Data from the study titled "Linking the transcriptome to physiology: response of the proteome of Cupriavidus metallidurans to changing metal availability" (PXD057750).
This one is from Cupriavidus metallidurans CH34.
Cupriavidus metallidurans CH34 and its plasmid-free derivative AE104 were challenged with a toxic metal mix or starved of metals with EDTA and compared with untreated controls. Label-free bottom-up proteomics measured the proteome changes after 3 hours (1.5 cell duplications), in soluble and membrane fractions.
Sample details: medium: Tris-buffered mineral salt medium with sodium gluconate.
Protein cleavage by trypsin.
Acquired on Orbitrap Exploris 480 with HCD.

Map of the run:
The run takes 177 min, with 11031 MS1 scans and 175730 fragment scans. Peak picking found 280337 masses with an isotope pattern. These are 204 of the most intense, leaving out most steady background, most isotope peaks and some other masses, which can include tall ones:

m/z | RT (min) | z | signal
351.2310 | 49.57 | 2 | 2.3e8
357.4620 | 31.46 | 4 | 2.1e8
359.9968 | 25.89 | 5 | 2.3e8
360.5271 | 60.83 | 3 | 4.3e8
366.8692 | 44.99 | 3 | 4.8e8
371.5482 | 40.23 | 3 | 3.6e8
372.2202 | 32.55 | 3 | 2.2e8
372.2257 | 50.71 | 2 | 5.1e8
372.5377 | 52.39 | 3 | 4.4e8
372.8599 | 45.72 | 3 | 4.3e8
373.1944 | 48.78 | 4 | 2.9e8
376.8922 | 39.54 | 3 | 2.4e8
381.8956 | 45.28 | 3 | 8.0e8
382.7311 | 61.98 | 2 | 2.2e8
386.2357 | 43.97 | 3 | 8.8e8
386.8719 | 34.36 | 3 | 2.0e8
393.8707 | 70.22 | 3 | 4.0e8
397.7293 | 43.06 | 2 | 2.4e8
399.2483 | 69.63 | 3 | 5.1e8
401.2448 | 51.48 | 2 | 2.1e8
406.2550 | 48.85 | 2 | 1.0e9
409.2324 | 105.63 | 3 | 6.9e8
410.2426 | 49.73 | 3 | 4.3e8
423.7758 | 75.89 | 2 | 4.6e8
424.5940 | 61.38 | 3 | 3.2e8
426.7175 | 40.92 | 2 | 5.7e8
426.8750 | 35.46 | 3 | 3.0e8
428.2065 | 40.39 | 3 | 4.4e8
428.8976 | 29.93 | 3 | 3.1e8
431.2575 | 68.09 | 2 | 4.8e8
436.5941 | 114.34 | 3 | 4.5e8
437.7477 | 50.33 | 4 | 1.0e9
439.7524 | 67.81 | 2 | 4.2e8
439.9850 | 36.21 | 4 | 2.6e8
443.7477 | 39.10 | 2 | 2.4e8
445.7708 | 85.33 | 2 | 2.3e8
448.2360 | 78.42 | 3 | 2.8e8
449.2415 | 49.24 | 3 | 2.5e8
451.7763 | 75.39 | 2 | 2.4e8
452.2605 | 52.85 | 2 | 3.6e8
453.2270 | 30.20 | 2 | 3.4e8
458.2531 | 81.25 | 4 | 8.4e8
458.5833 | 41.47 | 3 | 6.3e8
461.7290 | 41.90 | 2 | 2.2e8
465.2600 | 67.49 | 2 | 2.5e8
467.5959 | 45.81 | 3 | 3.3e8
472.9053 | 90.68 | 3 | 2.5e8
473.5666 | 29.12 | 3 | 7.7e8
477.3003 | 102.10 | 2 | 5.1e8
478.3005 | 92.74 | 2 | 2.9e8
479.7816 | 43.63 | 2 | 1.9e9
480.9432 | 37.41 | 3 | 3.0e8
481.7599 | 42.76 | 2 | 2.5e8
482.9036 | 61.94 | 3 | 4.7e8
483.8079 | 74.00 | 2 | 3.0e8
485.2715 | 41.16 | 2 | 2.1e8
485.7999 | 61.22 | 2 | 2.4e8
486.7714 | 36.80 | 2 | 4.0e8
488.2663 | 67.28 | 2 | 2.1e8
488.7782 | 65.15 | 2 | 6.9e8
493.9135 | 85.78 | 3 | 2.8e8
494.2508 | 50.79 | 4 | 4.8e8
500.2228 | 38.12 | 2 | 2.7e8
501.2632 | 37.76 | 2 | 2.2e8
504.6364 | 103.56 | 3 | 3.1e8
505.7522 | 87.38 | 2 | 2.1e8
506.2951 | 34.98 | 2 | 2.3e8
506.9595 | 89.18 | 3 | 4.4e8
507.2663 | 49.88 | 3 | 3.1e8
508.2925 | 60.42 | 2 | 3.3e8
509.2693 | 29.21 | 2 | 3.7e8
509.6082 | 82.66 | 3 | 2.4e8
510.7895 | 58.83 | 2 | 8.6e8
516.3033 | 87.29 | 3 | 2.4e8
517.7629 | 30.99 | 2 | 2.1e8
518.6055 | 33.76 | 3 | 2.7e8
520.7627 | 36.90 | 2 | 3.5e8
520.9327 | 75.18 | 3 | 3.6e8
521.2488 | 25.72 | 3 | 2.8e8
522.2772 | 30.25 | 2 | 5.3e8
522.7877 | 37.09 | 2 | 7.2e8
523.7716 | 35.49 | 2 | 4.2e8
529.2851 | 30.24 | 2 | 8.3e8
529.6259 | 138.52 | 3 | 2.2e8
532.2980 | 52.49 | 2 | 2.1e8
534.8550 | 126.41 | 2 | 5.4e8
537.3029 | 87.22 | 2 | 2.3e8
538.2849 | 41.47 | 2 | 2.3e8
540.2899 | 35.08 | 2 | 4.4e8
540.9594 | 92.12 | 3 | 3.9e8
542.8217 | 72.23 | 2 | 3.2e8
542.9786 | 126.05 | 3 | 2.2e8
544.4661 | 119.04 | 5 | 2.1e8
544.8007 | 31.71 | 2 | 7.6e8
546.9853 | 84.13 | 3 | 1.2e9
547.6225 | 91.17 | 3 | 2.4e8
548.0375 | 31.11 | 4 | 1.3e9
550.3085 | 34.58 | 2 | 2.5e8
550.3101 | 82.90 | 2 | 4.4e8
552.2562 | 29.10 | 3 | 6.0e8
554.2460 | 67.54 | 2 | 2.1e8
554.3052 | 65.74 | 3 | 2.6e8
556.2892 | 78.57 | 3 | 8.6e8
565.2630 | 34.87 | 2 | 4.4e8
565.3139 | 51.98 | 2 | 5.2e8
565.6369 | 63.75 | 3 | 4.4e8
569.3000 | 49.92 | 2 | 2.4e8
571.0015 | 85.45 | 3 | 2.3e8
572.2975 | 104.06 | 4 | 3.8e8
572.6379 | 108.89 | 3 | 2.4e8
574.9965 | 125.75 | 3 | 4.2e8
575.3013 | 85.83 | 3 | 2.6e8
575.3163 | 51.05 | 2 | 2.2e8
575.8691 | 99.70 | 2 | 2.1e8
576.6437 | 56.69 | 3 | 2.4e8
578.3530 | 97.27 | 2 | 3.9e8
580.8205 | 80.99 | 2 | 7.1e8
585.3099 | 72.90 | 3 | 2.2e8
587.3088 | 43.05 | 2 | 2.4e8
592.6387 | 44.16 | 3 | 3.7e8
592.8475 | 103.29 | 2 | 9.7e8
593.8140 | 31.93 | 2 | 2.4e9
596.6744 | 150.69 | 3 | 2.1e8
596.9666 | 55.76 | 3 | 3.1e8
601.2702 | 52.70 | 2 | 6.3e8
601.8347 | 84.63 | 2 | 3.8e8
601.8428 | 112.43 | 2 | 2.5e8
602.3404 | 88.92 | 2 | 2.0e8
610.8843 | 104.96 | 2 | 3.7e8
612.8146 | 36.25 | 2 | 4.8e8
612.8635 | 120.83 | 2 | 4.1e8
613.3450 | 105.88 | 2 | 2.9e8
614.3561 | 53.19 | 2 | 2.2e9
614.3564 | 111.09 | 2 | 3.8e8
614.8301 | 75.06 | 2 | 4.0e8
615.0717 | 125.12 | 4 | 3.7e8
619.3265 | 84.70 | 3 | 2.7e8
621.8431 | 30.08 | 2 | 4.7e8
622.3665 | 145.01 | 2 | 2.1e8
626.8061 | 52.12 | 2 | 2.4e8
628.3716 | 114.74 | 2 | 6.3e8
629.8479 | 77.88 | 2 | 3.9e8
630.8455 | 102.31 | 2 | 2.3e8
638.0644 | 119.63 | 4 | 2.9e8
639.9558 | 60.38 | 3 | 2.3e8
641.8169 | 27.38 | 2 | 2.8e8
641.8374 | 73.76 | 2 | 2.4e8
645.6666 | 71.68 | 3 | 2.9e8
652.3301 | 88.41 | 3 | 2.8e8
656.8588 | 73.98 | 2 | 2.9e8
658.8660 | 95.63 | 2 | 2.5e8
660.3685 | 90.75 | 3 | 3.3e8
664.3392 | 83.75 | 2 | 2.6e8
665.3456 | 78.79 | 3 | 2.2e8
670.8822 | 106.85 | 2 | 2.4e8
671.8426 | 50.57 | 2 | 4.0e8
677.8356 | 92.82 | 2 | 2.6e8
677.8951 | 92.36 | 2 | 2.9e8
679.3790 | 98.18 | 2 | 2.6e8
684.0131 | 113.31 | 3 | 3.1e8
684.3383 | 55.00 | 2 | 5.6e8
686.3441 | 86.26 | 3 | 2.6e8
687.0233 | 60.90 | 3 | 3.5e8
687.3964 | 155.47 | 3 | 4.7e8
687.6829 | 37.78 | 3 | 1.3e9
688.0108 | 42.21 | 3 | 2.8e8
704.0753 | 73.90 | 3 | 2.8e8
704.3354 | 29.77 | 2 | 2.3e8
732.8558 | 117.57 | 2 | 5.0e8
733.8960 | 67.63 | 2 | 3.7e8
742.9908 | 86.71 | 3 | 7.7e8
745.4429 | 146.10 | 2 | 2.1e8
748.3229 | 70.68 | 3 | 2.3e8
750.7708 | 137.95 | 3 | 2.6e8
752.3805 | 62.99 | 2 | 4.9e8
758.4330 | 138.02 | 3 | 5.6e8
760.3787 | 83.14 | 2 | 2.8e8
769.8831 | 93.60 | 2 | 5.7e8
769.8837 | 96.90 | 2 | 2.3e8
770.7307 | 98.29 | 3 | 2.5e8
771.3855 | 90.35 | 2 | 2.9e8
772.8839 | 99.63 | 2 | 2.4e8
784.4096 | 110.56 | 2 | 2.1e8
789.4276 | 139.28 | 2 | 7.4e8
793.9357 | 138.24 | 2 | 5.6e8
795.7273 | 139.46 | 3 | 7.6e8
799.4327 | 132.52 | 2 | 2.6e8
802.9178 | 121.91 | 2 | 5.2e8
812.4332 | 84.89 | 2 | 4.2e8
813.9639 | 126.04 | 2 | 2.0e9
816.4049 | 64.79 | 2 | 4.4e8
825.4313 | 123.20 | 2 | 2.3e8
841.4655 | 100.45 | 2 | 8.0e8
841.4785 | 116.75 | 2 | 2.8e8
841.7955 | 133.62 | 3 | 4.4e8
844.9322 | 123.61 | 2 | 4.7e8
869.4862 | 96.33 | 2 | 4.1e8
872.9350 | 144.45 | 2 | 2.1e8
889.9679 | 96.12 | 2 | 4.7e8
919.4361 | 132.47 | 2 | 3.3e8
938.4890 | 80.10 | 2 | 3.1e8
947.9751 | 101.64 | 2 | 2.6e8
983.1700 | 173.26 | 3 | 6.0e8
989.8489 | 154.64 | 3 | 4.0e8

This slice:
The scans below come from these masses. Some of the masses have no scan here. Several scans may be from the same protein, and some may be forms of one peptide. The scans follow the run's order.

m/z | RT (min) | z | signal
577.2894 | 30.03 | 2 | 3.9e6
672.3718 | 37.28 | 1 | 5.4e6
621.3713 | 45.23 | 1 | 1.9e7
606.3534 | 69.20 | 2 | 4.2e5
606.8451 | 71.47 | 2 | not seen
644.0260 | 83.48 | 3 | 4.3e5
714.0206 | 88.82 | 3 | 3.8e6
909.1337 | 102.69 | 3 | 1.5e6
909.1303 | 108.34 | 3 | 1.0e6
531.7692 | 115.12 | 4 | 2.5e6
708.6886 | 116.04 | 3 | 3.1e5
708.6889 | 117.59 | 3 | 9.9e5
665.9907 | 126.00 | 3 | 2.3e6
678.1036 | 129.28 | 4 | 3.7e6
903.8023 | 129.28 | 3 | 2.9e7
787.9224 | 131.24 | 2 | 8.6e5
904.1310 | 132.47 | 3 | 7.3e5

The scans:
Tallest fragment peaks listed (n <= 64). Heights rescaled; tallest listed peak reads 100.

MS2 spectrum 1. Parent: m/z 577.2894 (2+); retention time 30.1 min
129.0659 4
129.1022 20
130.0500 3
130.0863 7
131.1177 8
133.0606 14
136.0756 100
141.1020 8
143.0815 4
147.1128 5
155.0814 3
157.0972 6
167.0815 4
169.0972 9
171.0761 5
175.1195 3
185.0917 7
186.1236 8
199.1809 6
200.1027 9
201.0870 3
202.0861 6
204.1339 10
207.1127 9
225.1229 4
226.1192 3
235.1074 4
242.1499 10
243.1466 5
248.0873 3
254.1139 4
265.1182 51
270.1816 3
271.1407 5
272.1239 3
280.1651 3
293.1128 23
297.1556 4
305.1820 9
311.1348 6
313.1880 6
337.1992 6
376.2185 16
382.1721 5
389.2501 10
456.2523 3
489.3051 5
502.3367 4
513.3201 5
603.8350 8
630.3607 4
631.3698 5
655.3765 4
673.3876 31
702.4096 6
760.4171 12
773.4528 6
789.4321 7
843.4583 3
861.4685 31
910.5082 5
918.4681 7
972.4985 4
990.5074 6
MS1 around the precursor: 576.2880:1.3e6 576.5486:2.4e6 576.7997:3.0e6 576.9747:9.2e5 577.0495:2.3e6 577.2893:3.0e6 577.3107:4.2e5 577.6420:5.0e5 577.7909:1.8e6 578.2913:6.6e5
Ranking:
  YETSPSIAGTK (confident, 98%)
Protein: Thiol:disulfide interchange protein (dsbA, Q1LS92)
Interpreted peaks:
129.0659  internal AG
129.1022  y1-H2O
130.0863  y1-NH3
136.0756  imm. Y
147.1128  y1
157.0972  internal SP-CO
167.0815  internal SP-H2O
185.0917  internal SP
242.1499  internal IAG
254.1139  internal SPS-H2O
265.1182  a2
272.1239  internal SPS
293.1128  b2
305.1820  y3
337.1992  y7++
376.2185  y4
489.3051  y5
655.3765  y7-H2O
673.3876  y7
760.4171  y8
843.4583  y9-H2O
861.4685  y9
972.4985  y10-H2O
990.5074  y10

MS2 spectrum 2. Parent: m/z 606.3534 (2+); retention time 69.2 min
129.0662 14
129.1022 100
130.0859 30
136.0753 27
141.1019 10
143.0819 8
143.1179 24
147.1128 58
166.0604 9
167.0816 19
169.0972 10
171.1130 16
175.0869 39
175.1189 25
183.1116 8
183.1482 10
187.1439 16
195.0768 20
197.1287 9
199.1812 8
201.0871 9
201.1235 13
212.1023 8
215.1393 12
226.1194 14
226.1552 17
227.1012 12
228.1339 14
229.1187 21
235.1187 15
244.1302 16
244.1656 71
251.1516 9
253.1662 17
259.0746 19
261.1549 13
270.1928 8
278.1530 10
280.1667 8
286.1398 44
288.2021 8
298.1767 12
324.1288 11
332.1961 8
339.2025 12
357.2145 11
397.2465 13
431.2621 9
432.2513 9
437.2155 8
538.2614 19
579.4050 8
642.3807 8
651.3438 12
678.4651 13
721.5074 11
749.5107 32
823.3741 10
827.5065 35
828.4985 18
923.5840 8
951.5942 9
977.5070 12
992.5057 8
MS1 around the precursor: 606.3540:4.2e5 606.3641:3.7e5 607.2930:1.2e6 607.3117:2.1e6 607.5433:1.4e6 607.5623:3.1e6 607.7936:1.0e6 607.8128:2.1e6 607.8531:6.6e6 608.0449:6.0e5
Ranking:
  IDGVPTVVVQGK (confident, 99%)
Protein: Thiol:disulfide interchange protein (dsbA, Q1LS92)
Interpreted peaks:
129.1022  y1-H2O
130.0859  y1-NH3
147.1128  y1
201.1235  a2
229.1187  b2
280.1667  internal VPT-H2O
286.1398  b3
298.1767  internal VPT
332.1961  y3
357.2145  y7-NH3++
397.2465  internal VPTV
431.2621  y4
827.5065  y8

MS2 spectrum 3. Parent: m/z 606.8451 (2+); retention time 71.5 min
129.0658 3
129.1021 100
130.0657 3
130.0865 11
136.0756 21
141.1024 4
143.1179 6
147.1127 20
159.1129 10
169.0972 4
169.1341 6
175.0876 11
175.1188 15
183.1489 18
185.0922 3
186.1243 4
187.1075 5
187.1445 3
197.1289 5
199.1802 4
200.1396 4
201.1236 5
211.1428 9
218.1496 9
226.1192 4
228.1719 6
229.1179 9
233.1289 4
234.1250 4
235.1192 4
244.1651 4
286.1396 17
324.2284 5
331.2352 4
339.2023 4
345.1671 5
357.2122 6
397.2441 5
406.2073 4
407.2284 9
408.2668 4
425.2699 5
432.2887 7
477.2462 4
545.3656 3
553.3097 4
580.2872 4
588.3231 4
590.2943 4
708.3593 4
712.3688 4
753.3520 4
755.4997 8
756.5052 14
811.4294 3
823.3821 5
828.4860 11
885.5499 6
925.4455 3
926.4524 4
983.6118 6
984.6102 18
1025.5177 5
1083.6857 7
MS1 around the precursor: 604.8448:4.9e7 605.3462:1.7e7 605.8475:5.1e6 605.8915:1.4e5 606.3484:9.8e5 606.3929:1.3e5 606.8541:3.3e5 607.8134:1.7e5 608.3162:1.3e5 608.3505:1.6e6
Ranking:
  IDGVPTVVVQ[+0.9840]GK (tentative, 45%)
  something else (tentative, 55%)
Protein: Thiol:disulfide interchange protein (dsbA, Q1LS92), if the peptide is right
Interpreted peaks:
129.1021  y1-H2O
130.0865  y1-NH3
147.1127  y1
186.1243  y2-H2O
187.1075  y2-NH3
201.1236  a2
229.1179  b2
286.1396  b3
357.2122  y7-H2O++
828.4860  y8

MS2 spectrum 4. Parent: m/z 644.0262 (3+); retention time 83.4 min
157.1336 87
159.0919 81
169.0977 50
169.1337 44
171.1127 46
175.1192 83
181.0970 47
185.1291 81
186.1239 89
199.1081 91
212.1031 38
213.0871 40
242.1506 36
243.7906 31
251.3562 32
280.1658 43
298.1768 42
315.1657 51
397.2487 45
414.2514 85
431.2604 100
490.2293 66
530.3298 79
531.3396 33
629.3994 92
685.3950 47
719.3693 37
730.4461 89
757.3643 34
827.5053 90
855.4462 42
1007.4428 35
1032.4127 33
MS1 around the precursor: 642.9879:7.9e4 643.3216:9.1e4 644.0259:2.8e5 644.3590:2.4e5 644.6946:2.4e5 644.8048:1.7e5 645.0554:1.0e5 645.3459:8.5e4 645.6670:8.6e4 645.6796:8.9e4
Ranking:
  IADAYK[+57.0215]IDGVPTVVVQGK (doubtful, 20%)
  [+57.0215]-IADAYKIDGVPTVVVQGK (doubtful, 20%)
  something else (tentative, 60%)
The doubt is over which residue is modified.
Protein: Thiol:disulfide interchange protein (dsbA, Q1LS92), if the peptide is right
Interpreted peaks (top candidate):
157.1336  a2
171.1127  internal PT-CO
181.0970  internal PT-H2O
185.1291  b2
186.1239  y2-H2O
199.1081  internal PT
280.1658  internal VPT-H2O
298.1768  internal VPT
315.1657  y3-NH3
414.2514  y8++
431.2604  y4
530.3298  y5
629.3994  y6
719.3693  b6
730.4461  y7
827.5053  y8
855.4462  b16-NH3++

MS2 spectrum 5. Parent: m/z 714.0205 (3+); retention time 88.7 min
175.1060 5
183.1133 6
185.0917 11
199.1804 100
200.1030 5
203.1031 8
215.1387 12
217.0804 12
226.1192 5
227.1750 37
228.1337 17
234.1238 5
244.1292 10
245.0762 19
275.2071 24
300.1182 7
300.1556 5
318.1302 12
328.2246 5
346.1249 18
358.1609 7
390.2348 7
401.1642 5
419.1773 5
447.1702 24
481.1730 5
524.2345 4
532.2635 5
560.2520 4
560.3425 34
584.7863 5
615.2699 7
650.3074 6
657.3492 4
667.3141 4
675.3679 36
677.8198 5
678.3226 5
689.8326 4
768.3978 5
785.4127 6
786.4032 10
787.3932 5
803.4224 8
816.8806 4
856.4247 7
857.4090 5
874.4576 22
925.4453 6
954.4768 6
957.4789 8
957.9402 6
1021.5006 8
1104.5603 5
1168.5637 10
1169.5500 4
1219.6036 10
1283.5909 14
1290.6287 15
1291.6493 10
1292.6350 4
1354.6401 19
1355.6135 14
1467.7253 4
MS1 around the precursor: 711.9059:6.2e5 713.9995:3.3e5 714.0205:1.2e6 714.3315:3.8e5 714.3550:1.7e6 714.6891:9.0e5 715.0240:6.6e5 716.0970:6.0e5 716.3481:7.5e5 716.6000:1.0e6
Ranking:
  LLTTDEIADFM[+15.9949]AQN[+0.9840]GIDKK (confident, 99%)
Protein: Thiol:disulfide interchange protein (dsbA, Q1LS92)
Interpreted peaks:
175.1060  internal TT-CO
185.0917  internal TT-H2O
199.1804  a2
200.1030  internal AQ
203.1031  internal TT
215.1387  internal LT
217.0804  internal TD
227.1750  b2
244.1292  internal DK
245.0762  internal DE
275.2071  y2
300.1182  internal TTD-H2O
300.1556  internal IAD
318.1302  internal TTD
328.2246  b3
346.1249  internal TDE
358.1609  internal DEI
390.2348  y3
401.1642  internal N[+0.9840]GID
447.1702  internal TTDE
481.1730  internal ADFM[+15.9949]
560.3425  y5
584.7863  y10++
657.3492  y6-H2O
675.3679  y6
677.8198  y12++
678.3226  y12++ 13C
785.4127  y7-H2O
786.4032  y7-NH3
803.4224  y7
874.4576  y8
954.4768  b9-H2O
1021.5006  y9
1168.5637  y10
1219.6036  y11-CH4SO
1283.5909  y11
1290.6287  y12-CH4SO
1354.6401  y12
1467.7253  y13

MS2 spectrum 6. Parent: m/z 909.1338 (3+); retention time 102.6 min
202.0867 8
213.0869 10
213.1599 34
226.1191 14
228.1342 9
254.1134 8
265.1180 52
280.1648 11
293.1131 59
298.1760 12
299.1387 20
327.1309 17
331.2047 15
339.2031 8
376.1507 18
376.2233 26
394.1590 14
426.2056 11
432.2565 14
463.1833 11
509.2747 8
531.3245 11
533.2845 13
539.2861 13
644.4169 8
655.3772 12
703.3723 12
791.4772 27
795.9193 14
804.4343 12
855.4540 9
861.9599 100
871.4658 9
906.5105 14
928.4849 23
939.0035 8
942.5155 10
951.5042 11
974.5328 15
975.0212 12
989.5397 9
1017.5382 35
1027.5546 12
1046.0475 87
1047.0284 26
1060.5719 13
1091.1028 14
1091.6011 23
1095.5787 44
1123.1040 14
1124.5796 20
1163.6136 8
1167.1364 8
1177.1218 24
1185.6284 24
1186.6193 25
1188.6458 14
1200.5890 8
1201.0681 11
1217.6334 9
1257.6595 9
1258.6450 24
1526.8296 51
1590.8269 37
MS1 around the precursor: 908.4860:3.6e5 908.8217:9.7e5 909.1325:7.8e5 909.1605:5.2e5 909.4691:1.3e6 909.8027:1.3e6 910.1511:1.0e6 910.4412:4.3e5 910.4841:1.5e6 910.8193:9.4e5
Ranking:
  YETSPSIAGTKPGAIQAM[+15.9949]DFLVTGVR (confident, 99%)
Protein: Thiol:disulfide interchange protein (dsbA, Q1LS92)
Interpreted peaks:
226.1191  internal PGA
265.1180  a2
280.1648  internal PSI-H2O
293.1131  b2
298.1760  internal PSI
331.2047  y3
339.2031  internal PGAI
376.1507  b3-H2O
394.1590  b3
432.2565  y4
463.1833  b4-H2O
531.3245  y5
644.4169  y6
791.4772  y7
795.9193  y15++
906.5105  y8
939.0035  y18++
942.5155  y19-CH4SO++
974.5328  y19++
989.5397  y9-CH4SO
1060.5719  y10-CH4SO
1091.1028  y22-CH4SO++
1091.6011  y22-CH4SO++ 13C
1123.1040  y22++
1124.5796  y10
1526.8296  y15-CH4SO
1590.8269  y15

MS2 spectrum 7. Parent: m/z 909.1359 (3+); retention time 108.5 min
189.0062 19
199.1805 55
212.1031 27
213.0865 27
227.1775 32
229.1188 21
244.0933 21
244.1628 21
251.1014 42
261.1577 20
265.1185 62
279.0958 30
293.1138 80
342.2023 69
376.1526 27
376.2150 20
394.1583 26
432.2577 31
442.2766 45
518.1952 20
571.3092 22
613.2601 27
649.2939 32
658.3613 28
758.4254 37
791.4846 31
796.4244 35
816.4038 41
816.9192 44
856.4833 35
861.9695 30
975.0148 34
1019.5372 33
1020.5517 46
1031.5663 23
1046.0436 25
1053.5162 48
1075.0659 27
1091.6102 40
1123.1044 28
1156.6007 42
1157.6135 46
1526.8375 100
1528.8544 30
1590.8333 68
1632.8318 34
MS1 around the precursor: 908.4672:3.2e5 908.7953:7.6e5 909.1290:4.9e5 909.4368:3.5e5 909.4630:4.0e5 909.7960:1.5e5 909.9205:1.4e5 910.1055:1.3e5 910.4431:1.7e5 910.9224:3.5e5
Same precursor as scan 6, but 6 min later. Shared peaks include that scan's b2, b3, y4, y7, y15 and y22++.
Ranking:
  YETSPSIAGTKPGAIQAM[+15.9949]DFLVTGVR (tentative, 60%)
  something else (tentative, 40%)
Protein: Thiol:disulfide interchange protein (dsbA, Q1LS92), if the peptide is right
Interpreted peaks:
265.1185  a2
293.1138  b2
376.1526  b3-H2O
394.1583  b3
432.2577  y4
791.4846  y7
1123.1044  y22++
1157.6135  y23-H2O++
1526.8375  y15-CH4SO
1590.8333  y15

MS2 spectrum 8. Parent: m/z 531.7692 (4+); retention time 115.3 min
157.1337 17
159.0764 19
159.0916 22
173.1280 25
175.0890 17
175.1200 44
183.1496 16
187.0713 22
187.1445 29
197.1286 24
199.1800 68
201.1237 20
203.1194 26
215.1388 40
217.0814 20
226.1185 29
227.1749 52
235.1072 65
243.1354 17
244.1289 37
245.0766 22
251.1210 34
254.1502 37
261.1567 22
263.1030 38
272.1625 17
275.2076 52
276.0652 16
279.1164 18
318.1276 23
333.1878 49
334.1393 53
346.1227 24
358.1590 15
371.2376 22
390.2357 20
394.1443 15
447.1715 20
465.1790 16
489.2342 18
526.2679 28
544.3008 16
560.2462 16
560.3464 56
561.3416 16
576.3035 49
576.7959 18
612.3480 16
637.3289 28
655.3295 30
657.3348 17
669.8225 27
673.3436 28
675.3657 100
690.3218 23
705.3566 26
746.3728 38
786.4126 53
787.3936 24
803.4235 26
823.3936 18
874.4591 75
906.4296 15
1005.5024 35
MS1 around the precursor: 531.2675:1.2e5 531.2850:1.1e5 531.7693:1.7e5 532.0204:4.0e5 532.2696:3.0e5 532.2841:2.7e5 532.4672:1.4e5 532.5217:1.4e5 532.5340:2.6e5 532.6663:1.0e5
Relative to scan 5, this peptide measures about 15.99 Da lighter. Recurring here: scan 5's b2, y2, y3, y5, y6, y7 and y8. Moved by the same mass, divided by the ion's charge: that scan's y9 to 1005.5024, y10++ to 576.7959, y12++ to 669.8225.
Ranking:
  LLTTDEIADFMAQN[+0.9840]GIDKK (confident, 98%)
Protein: Thiol:disulfide interchange protein (dsbA, Q1LS92)
Interpreted peaks:
199.1800  a2
227.1749  b2
272.1625  y5-NH3++
275.2076  y2
318.1276  internal TTD
334.1393  internal ADF
346.1227  internal TDE
358.1590  internal DEI
390.2357  y3
394.1443  internal DFM
447.1715  internal TTDE
465.1790  internal ADFM
544.3008  b5
560.3464  y5
576.7959  y10++
655.3295  b6-H2O
669.8225  y12++
673.3436  b6
675.3657  y6
786.4126  b7
803.4235  y7
874.4591  y8
1005.5024  y9

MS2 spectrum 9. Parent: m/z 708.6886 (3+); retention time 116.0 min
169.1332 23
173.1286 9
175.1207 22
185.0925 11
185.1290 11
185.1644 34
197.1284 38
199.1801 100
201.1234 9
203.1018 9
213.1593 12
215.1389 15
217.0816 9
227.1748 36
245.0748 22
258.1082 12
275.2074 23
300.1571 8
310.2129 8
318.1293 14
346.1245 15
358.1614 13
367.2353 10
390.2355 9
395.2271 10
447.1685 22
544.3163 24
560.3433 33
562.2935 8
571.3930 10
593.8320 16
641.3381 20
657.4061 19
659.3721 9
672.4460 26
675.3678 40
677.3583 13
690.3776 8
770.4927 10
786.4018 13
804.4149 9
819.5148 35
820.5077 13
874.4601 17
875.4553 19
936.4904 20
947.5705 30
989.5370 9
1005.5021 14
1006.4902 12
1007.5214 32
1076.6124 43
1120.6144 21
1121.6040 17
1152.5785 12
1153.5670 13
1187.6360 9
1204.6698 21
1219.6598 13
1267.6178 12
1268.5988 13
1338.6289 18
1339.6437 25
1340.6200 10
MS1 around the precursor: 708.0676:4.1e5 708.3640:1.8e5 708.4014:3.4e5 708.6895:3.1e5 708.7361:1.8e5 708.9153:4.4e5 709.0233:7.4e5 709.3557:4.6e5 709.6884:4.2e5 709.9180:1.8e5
Same neutral mass as scan 8, at another charge. Shared peaks include that scan's b2, y2, y3, y5, y6, y8 and y9.
Ranking:
  LLTTDEIADFMAQN[+0.9840]GIDKK (confident, 99%)
Protein: Thiol:disulfide interchange protein (dsbA, Q1LS92)
Interpreted peaks:
199.1801  a2
227.1748  b2
275.2074  y2
300.1571  internal IAD
310.2129  b3-H2O
318.1293  internal TTD
346.1245  internal TDE
358.1614  internal DEI
390.2355  y3
447.1685  internal TTDE
560.3433  y5
675.3678  y6
786.4018  y7-NH3
874.4601  y8
1005.5021  y9
1152.5785  y10
1267.6178  y11
1338.6289  y12
1339.6437  y12 13C

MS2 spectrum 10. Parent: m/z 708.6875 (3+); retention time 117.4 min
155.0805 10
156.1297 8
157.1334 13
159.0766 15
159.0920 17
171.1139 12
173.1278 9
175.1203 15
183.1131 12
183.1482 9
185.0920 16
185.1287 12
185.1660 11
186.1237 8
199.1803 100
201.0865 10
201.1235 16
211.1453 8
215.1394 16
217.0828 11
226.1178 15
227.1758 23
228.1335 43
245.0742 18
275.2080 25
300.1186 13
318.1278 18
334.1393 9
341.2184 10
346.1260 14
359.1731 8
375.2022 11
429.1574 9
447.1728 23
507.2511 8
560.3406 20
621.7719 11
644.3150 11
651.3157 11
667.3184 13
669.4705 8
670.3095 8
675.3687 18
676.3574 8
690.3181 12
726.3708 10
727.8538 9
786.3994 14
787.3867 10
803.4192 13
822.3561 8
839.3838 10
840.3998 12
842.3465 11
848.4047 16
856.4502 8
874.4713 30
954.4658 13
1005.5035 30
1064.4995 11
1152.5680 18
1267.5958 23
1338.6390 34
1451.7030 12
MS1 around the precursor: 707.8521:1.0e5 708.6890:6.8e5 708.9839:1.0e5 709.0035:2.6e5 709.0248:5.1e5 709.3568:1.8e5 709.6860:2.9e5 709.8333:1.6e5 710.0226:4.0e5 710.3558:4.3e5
Same precursor as scan 9. Shared peaks include scan 9's y2, y5, y6, y8, y9, y10, y11 and y12.
Ranking:
  LLTTDEIADFMAQN[+0.9840]GIDKK (confident, 99%)
Protein: Thiol:disulfide interchange protein (dsbA, Q1LS92)
Interpreted peaks:
157.1334  internal IA-CO
171.1139  internal GI
185.1287  internal IA
199.1803  a2
215.1394  internal LT
217.0828  internal TD
227.1758  b2
275.2080  y2
300.1186  internal TTD-H2O
318.1278  internal TTD
334.1393  internal ADF
346.1260  internal TDE
447.1728  internal TTDE
560.3406  y5
675.3687  y6
726.3708  y13++
786.3994  y7-NH3
803.4192  y7
839.3838  y15-H2O++
848.4047  y15++
856.4502  y8-H2O
874.4713  y8
954.4658  b9-H2O
1005.5035  y9
1152.5680  y10
1267.5958  y11
1338.6390  y12
1451.7030  y13

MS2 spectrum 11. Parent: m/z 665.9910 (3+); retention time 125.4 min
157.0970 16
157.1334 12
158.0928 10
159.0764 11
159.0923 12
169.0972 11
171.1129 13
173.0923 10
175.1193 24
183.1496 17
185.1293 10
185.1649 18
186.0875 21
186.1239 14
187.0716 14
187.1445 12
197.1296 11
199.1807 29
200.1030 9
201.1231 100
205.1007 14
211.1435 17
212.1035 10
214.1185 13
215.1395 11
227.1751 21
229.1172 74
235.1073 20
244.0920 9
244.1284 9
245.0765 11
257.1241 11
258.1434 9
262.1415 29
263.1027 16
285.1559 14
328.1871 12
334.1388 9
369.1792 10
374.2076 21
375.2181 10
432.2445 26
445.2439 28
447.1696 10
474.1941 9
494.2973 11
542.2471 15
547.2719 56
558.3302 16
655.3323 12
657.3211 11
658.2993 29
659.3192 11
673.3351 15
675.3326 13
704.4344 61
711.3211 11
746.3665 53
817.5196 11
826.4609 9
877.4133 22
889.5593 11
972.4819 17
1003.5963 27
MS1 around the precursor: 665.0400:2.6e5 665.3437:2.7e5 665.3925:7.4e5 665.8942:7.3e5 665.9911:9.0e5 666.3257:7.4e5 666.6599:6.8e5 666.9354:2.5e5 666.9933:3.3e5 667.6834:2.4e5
Compared with scan 10, the neutral mass is about 128.09 Da lighter. Recurring here: that scan's b2. Shifted by that mass: that scan's y5 to 432.2445 (y4 here), y6 to 547.2719 (y5 here), y7 to 675.3326 (y6 here), y8 to 746.3665 (y7 here), y9 to 877.4133 (y8 here).
Ranking:
  LLTTDEIADFMAQN[+0.9840]GIDK (confident, 99%)
Protein: Thiol:disulfide interchange protein (dsbA, Q1LS92)
Interpreted peaks:
199.1807  a2
227.1751  b2
244.1284  y2-H2O
262.1415  y2
334.1388  internal ADF
375.2181  y3
432.2445  y4
447.1696  internal TTDE
547.2719  y5
655.3323  b6-H2O
657.3211  y6-H2O
658.2993  y6-NH3
673.3351  b6
675.3326  y6
746.3665  y7
877.4133  y8
972.4819  b9

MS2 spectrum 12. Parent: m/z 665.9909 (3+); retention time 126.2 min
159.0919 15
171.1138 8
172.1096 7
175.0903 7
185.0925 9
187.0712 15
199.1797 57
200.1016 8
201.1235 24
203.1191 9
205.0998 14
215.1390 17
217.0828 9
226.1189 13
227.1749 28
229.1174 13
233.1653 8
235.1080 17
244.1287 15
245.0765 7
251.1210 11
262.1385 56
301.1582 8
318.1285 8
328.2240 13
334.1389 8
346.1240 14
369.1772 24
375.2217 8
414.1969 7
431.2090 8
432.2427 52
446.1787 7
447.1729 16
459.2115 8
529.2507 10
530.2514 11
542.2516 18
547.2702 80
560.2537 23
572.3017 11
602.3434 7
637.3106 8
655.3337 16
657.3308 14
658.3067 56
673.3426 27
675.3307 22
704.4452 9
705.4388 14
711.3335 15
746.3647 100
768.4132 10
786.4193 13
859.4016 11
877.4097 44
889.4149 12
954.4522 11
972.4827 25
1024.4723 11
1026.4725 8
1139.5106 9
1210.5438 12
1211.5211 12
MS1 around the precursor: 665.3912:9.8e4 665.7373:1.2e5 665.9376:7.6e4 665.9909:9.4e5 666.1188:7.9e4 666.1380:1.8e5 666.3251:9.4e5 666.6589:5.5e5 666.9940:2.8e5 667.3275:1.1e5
Same precursor as scan 11. Recurring here: that scan's b9, y2, y3, y4, y5, y6, y7 and y8.
Ranking:
  LLTTDEIADFMAQN[+0.9840]GIDK (confident, 99%)
Protein: Thiol:disulfide interchange protein (dsbA, Q1LS92)
Interpreted peaks:
171.1138  internal GI
187.0712  internal AD
199.1797  a2
200.1016  internal AQ
201.1235  internal ID-CO
215.1390  internal LT
217.0828  internal TD
227.1749  b2
229.1174  internal ID
244.1287  y2-H2O
245.0765  internal DE
262.1385  y2
318.1285  internal TTD
328.2240  b3
334.1389  internal ADF
346.1240  internal TDE
375.2217  y3
414.1969  internal QN[+0.9840]GI
431.2090  internal LTTD
432.2427  y4
447.1729  internal TTDE
530.2514  y5-NH3
547.2702  y5
655.3337  b6-H2O
658.3067  y6-NH3
673.3426  b6
675.3307  y6
746.3647  y7
768.4132  b7-H2O
786.4193  b7
859.4016  y8-H2O
877.4097  y8
972.4827  b9
1024.4723  y9
1139.5106  y10
1210.5438  y11

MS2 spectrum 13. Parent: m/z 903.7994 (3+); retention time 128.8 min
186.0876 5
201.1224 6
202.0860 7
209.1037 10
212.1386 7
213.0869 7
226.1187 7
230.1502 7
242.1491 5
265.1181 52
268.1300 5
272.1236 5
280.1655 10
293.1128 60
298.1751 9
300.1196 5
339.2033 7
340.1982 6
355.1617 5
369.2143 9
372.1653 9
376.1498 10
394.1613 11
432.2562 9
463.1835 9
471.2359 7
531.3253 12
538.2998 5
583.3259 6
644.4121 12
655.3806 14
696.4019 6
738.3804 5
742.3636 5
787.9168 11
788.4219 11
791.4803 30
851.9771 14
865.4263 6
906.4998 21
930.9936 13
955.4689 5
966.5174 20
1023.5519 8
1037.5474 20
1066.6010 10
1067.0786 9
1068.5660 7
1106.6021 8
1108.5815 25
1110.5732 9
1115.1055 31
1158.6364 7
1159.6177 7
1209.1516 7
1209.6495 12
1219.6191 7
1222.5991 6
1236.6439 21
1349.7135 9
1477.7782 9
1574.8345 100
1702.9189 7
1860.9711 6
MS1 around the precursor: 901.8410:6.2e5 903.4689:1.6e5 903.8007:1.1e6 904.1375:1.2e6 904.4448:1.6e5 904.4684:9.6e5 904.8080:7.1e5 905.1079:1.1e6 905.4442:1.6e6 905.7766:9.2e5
Against scan 6, this peptide measures about 16.00 Da lighter. Recurring here: scan 6's b2, b3, y4, y5, y6, y7 and y8. Moved by the same mass, divided by the ion's charge: that scan's y10 to 1108.5815, y15 to 1574.8345, y15++ to 787.9168, y18++ to 930.9936, y19++ to 966.5174.
Ranking:
  YETSPSIAGTKPGAIQAMDFLVTGVR (confident, 99%)
Protein: Thiol:disulfide interchange protein (dsbA, Q1LS92)
Interpreted peaks:
201.1224  internal SI
212.1386  internal TK-H2O
226.1187  internal PGA
230.1502  internal TK
242.1491  internal IQ
265.1181  a2
272.1236  internal SPS
280.1655  internal PSI-H2O
293.1128  b2
298.1751  internal PSI
339.2033  internal PGAI
369.2143  internal PSIA
376.1498  b3-H2O
394.1613  b3
432.2562  y4
463.1835  b4-H2O
531.3253  y5
538.2998  internal PGAIQA
644.4121  y6
787.9168  y15++
788.4219  y15++ 13C
791.4803  y7
851.9771  y16++
906.4998  y8
930.9936  y18++
966.5174  y19++
1037.5474  y9
1066.6010  y21++
1106.6021  y22-NH3++
1108.5815  y10
1115.1055  y22++
1158.6364  y23++
1209.1516  y24++
1209.6495  y24++ 13C
1219.6191  y11-NH3
1236.6439  y11
1349.7135  y12
1477.7782  y14
1574.8345  y15
1702.9189  y16
1860.9711  y18

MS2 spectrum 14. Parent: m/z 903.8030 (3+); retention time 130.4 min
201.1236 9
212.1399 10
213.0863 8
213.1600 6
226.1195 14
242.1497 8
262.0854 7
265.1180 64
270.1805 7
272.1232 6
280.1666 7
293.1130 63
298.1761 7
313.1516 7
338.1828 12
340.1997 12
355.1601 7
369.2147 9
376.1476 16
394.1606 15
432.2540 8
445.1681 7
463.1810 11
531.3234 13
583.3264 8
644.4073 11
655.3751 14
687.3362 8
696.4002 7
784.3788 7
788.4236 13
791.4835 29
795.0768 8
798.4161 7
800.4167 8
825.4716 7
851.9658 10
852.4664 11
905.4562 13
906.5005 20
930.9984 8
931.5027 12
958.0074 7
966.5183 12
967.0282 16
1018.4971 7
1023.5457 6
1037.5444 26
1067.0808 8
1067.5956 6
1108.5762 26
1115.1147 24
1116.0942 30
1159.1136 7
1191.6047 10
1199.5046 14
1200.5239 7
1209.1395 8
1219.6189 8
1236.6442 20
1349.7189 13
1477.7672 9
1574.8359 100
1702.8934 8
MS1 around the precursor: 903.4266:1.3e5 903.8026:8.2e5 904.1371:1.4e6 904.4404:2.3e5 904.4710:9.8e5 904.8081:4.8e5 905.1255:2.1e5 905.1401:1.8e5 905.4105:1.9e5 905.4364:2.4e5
Same precursor as scan 13, but 2 min later. Shared peaks include that scan's y12, y14, y15, y16++, y18++, y19++, y22++ and y24++.
Ranking:
  YETSPSIAGTKPGAIQAMDFLVTGVR (confident, 99%)
Protein: Thiol:disulfide interchange protein (dsbA, Q1LS92)
Interpreted peaks:
201.1236  internal SI
213.1600  internal LV
226.1195  internal PGA
242.1497  internal IQ
265.1180  a2
272.1232  internal SPS
280.1666  internal PSI-H2O
293.1130  b2
298.1761  internal PSI
369.2147  internal PSIA
376.1476  b3-H2O
394.1606  b3
432.2540  y4
463.1810  b4-H2O
531.3234  y5
644.4073  y6
791.4835  y7
851.9658  y16++
852.4664  y16++ 13C
906.5005  y8
930.9984  y18++
931.5027  y18++ 13C
958.0074  y19-NH3++
966.5183  y19++
967.0282  y19++ 13C
1037.5444  y9
1108.5762  y10
1115.1147  y22++
1209.1395  y24++
1219.6189  y11-NH3
1236.6442  y11
1349.7189  y12
1477.7672  y14
1574.8359  y15

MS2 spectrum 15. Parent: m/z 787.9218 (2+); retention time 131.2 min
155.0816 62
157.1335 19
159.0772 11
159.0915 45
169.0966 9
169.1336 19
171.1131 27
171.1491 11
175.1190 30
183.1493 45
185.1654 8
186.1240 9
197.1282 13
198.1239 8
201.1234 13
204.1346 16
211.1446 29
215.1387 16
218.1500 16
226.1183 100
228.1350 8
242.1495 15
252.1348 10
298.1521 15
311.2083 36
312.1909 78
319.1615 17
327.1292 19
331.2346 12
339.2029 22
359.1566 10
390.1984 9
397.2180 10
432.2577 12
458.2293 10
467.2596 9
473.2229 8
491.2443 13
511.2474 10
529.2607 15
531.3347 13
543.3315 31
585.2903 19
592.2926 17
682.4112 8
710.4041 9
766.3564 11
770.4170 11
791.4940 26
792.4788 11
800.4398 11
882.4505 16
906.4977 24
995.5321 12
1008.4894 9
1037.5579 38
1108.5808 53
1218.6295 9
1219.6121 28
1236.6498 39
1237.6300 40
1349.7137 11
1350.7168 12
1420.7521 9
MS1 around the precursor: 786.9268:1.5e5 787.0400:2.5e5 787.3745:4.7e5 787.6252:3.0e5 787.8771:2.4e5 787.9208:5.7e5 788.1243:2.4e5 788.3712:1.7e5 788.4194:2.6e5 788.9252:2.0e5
Against scan 13, this peptide measures about 1134.55 Da lighter. Shared peaks include that scan's y4, y5, y8, y9, y10, y11 and y12.
Ranking:
  PGAIQAMDFLVTGVR (confident, 99%)
Protein: Thiol:disulfide interchange protein (dsbA, Q1LS92)
Interpreted peaks:
155.0816  b2
175.1190  y1
198.1239  a3
226.1183  b3
242.1495  internal GAI
311.2083  a4
339.2029  b4
432.2577  y4
467.2596  b5
531.3347  y5
766.3564  b8-H2O
906.4977  y8
1037.5579  y9
1108.5808  y10
1218.6295  y11-H2O
1219.6121  y11-NH3
1236.6498  y11
1349.7137  y12
1350.7168  y12 13C
1420.7521  y13

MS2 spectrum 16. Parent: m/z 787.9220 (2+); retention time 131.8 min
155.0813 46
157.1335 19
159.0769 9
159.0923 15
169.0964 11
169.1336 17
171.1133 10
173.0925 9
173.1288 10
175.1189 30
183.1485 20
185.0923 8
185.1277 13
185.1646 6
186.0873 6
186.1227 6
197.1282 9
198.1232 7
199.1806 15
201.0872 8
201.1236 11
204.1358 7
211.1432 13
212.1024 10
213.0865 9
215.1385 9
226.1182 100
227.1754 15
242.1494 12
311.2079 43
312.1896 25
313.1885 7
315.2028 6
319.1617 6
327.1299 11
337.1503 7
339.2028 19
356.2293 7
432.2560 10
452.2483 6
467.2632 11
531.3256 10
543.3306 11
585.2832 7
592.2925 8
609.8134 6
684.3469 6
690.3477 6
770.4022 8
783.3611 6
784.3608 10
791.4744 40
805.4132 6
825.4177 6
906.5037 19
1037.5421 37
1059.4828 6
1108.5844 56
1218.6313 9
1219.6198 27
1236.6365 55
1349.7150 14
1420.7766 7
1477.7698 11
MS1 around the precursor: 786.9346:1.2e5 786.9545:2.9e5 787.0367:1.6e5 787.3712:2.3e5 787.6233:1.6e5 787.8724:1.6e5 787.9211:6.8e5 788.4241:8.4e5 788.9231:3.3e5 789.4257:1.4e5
Same precursor as scan 15. The peaks in common include that scan's y4, y5, y8, y9, y10, y11, y12 and y13.
Ranking:
  PGAIQAMDFLVTGVR (confident, 99%)
Protein: Thiol:disulfide interchange protein (dsbA, Q1LS92)
Interpreted peaks:
155.0813  b2
157.1335  internal AI-CO
159.0769  internal TG
173.1288  internal VT-CO
175.1189  y1
185.1277  internal AI
198.1232  a3
201.1236  internal VT
226.1182  b3
242.1494  internal IQ
311.2079  a4
313.1885  internal AIQ
339.2028  b4
432.2560  y4
467.2632  b5
531.3256  y5
609.8134  y11-H2O++
784.3608  b8
791.4744  y7
906.5037  y8
1037.5421  y9
1108.5844  y10
1218.6313  y11-H2O
1219.6198  y11-NH3
1236.6365  y11
1349.7150  y12
1420.7766  y13
1477.7698  y14

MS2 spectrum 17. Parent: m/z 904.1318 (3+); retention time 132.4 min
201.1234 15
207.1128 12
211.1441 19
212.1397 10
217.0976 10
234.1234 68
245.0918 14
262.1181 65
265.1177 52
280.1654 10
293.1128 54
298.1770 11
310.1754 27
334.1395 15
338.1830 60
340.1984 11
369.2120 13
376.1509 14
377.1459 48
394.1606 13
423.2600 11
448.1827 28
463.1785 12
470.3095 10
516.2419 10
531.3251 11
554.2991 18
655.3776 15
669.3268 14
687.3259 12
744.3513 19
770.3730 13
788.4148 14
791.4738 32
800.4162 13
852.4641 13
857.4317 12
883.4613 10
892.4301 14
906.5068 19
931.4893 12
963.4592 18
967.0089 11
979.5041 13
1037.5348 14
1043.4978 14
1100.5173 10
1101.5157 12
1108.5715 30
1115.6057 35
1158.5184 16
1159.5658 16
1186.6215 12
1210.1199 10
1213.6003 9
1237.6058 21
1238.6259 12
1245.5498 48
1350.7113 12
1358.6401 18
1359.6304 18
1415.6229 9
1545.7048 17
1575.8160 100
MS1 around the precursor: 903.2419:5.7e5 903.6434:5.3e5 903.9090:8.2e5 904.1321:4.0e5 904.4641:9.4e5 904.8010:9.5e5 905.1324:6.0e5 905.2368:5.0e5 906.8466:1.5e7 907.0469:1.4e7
Compared with scan 14, the neutral mass is about 0.99 Da heavier. The peaks in common include scan 14's b2, b3, y5, y7, y8, y9 and y10. Moved by the same mass, divided by the ion's charge: scan 14's y11 to 1237.6058, y12 to 1350.7113, y15 to 1575.8160, y16++ to 852.4641, y18++ to 931.4893.
Ranking:
  YETSPSIAGTKPGAIQ[+0.9840]AMDFLVTGVR (confident, 99%)
Protein: Thiol:disulfide interchange protein (dsbA, Q1LS92)
Interpreted peaks:
265.1177  a2
280.1654  internal PSI-H2O
293.1128  b2
298.1770  internal PSI
369.2120  internal PSIA
376.1509  b3-H2O
394.1606  b3
463.1785  b4-H2O
531.3251  y5
788.4148  y15++
791.4738  y7
852.4641  y16++
906.5068  y8
931.4893  y18++
967.0089  y19++
1037.5348  y9
1108.5715  y10
1115.6057  y22++
1210.1199  b24-H2O++
1237.6058  y11
1350.7113  y12
1575.8160  y15

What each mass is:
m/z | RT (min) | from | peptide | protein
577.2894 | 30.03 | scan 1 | YETSPSIAGTK | dsbA
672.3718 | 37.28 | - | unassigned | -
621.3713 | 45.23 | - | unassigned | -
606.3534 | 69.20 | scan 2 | IDGVPTVVVQGK | dsbA
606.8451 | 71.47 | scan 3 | IDGVPTVVVQ[+0.9840]GK (only a guess) | dsbA, if the peptide is right
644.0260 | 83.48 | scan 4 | IADAYK[+57.0215]IDGVPTVVVQGK (only a guess) | dsbA, if the peptide is right
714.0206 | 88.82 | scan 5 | LLTTDEIADFM[+15.9949]AQN[+0.9840]GIDKK | dsbA
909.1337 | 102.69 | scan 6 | YETSPSIAGTKPGAIQAM[+15.9949]DFLVTGVR | dsbA
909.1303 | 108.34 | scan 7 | YETSPSIAGTKPGAIQAM[+15.9949]DFLVTGVR (uncertain) | dsbA, if the peptide is right
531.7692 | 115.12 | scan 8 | LLTTDEIADFMAQN[+0.9840]GIDKK | dsbA
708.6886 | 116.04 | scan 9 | LLTTDEIADFMAQN[+0.9840]GIDKK | dsbA
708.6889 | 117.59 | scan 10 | LLTTDEIADFMAQN[+0.9840]GIDKK | dsbA
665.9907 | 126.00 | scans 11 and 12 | LLTTDEIADFMAQN[+0.9840]GIDK | dsbA
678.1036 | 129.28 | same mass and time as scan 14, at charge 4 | YETSPSIAGTKPGAIQAMDFLVTGVR | dsbA
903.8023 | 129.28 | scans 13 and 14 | YETSPSIAGTKPGAIQAMDFLVTGVR | dsbA
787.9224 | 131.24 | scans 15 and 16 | PGAIQAMDFLVTGVR | dsbA
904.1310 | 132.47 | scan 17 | YETSPSIAGTKPGAIQ[+0.9840]AMDFLVTGVR | dsbA

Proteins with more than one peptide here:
- Scans 1, 2, 5, 6, 8, 9, 10, 11, 12, 13, 14, 15, 16 and 17: 6 peptides of Thiol:disulfide interchange protein (dsbA, Q1LS92). These scans cover residues 126-144 and 171-208 of its 212 residues. Scans 3, 4 and 7 may belong here too.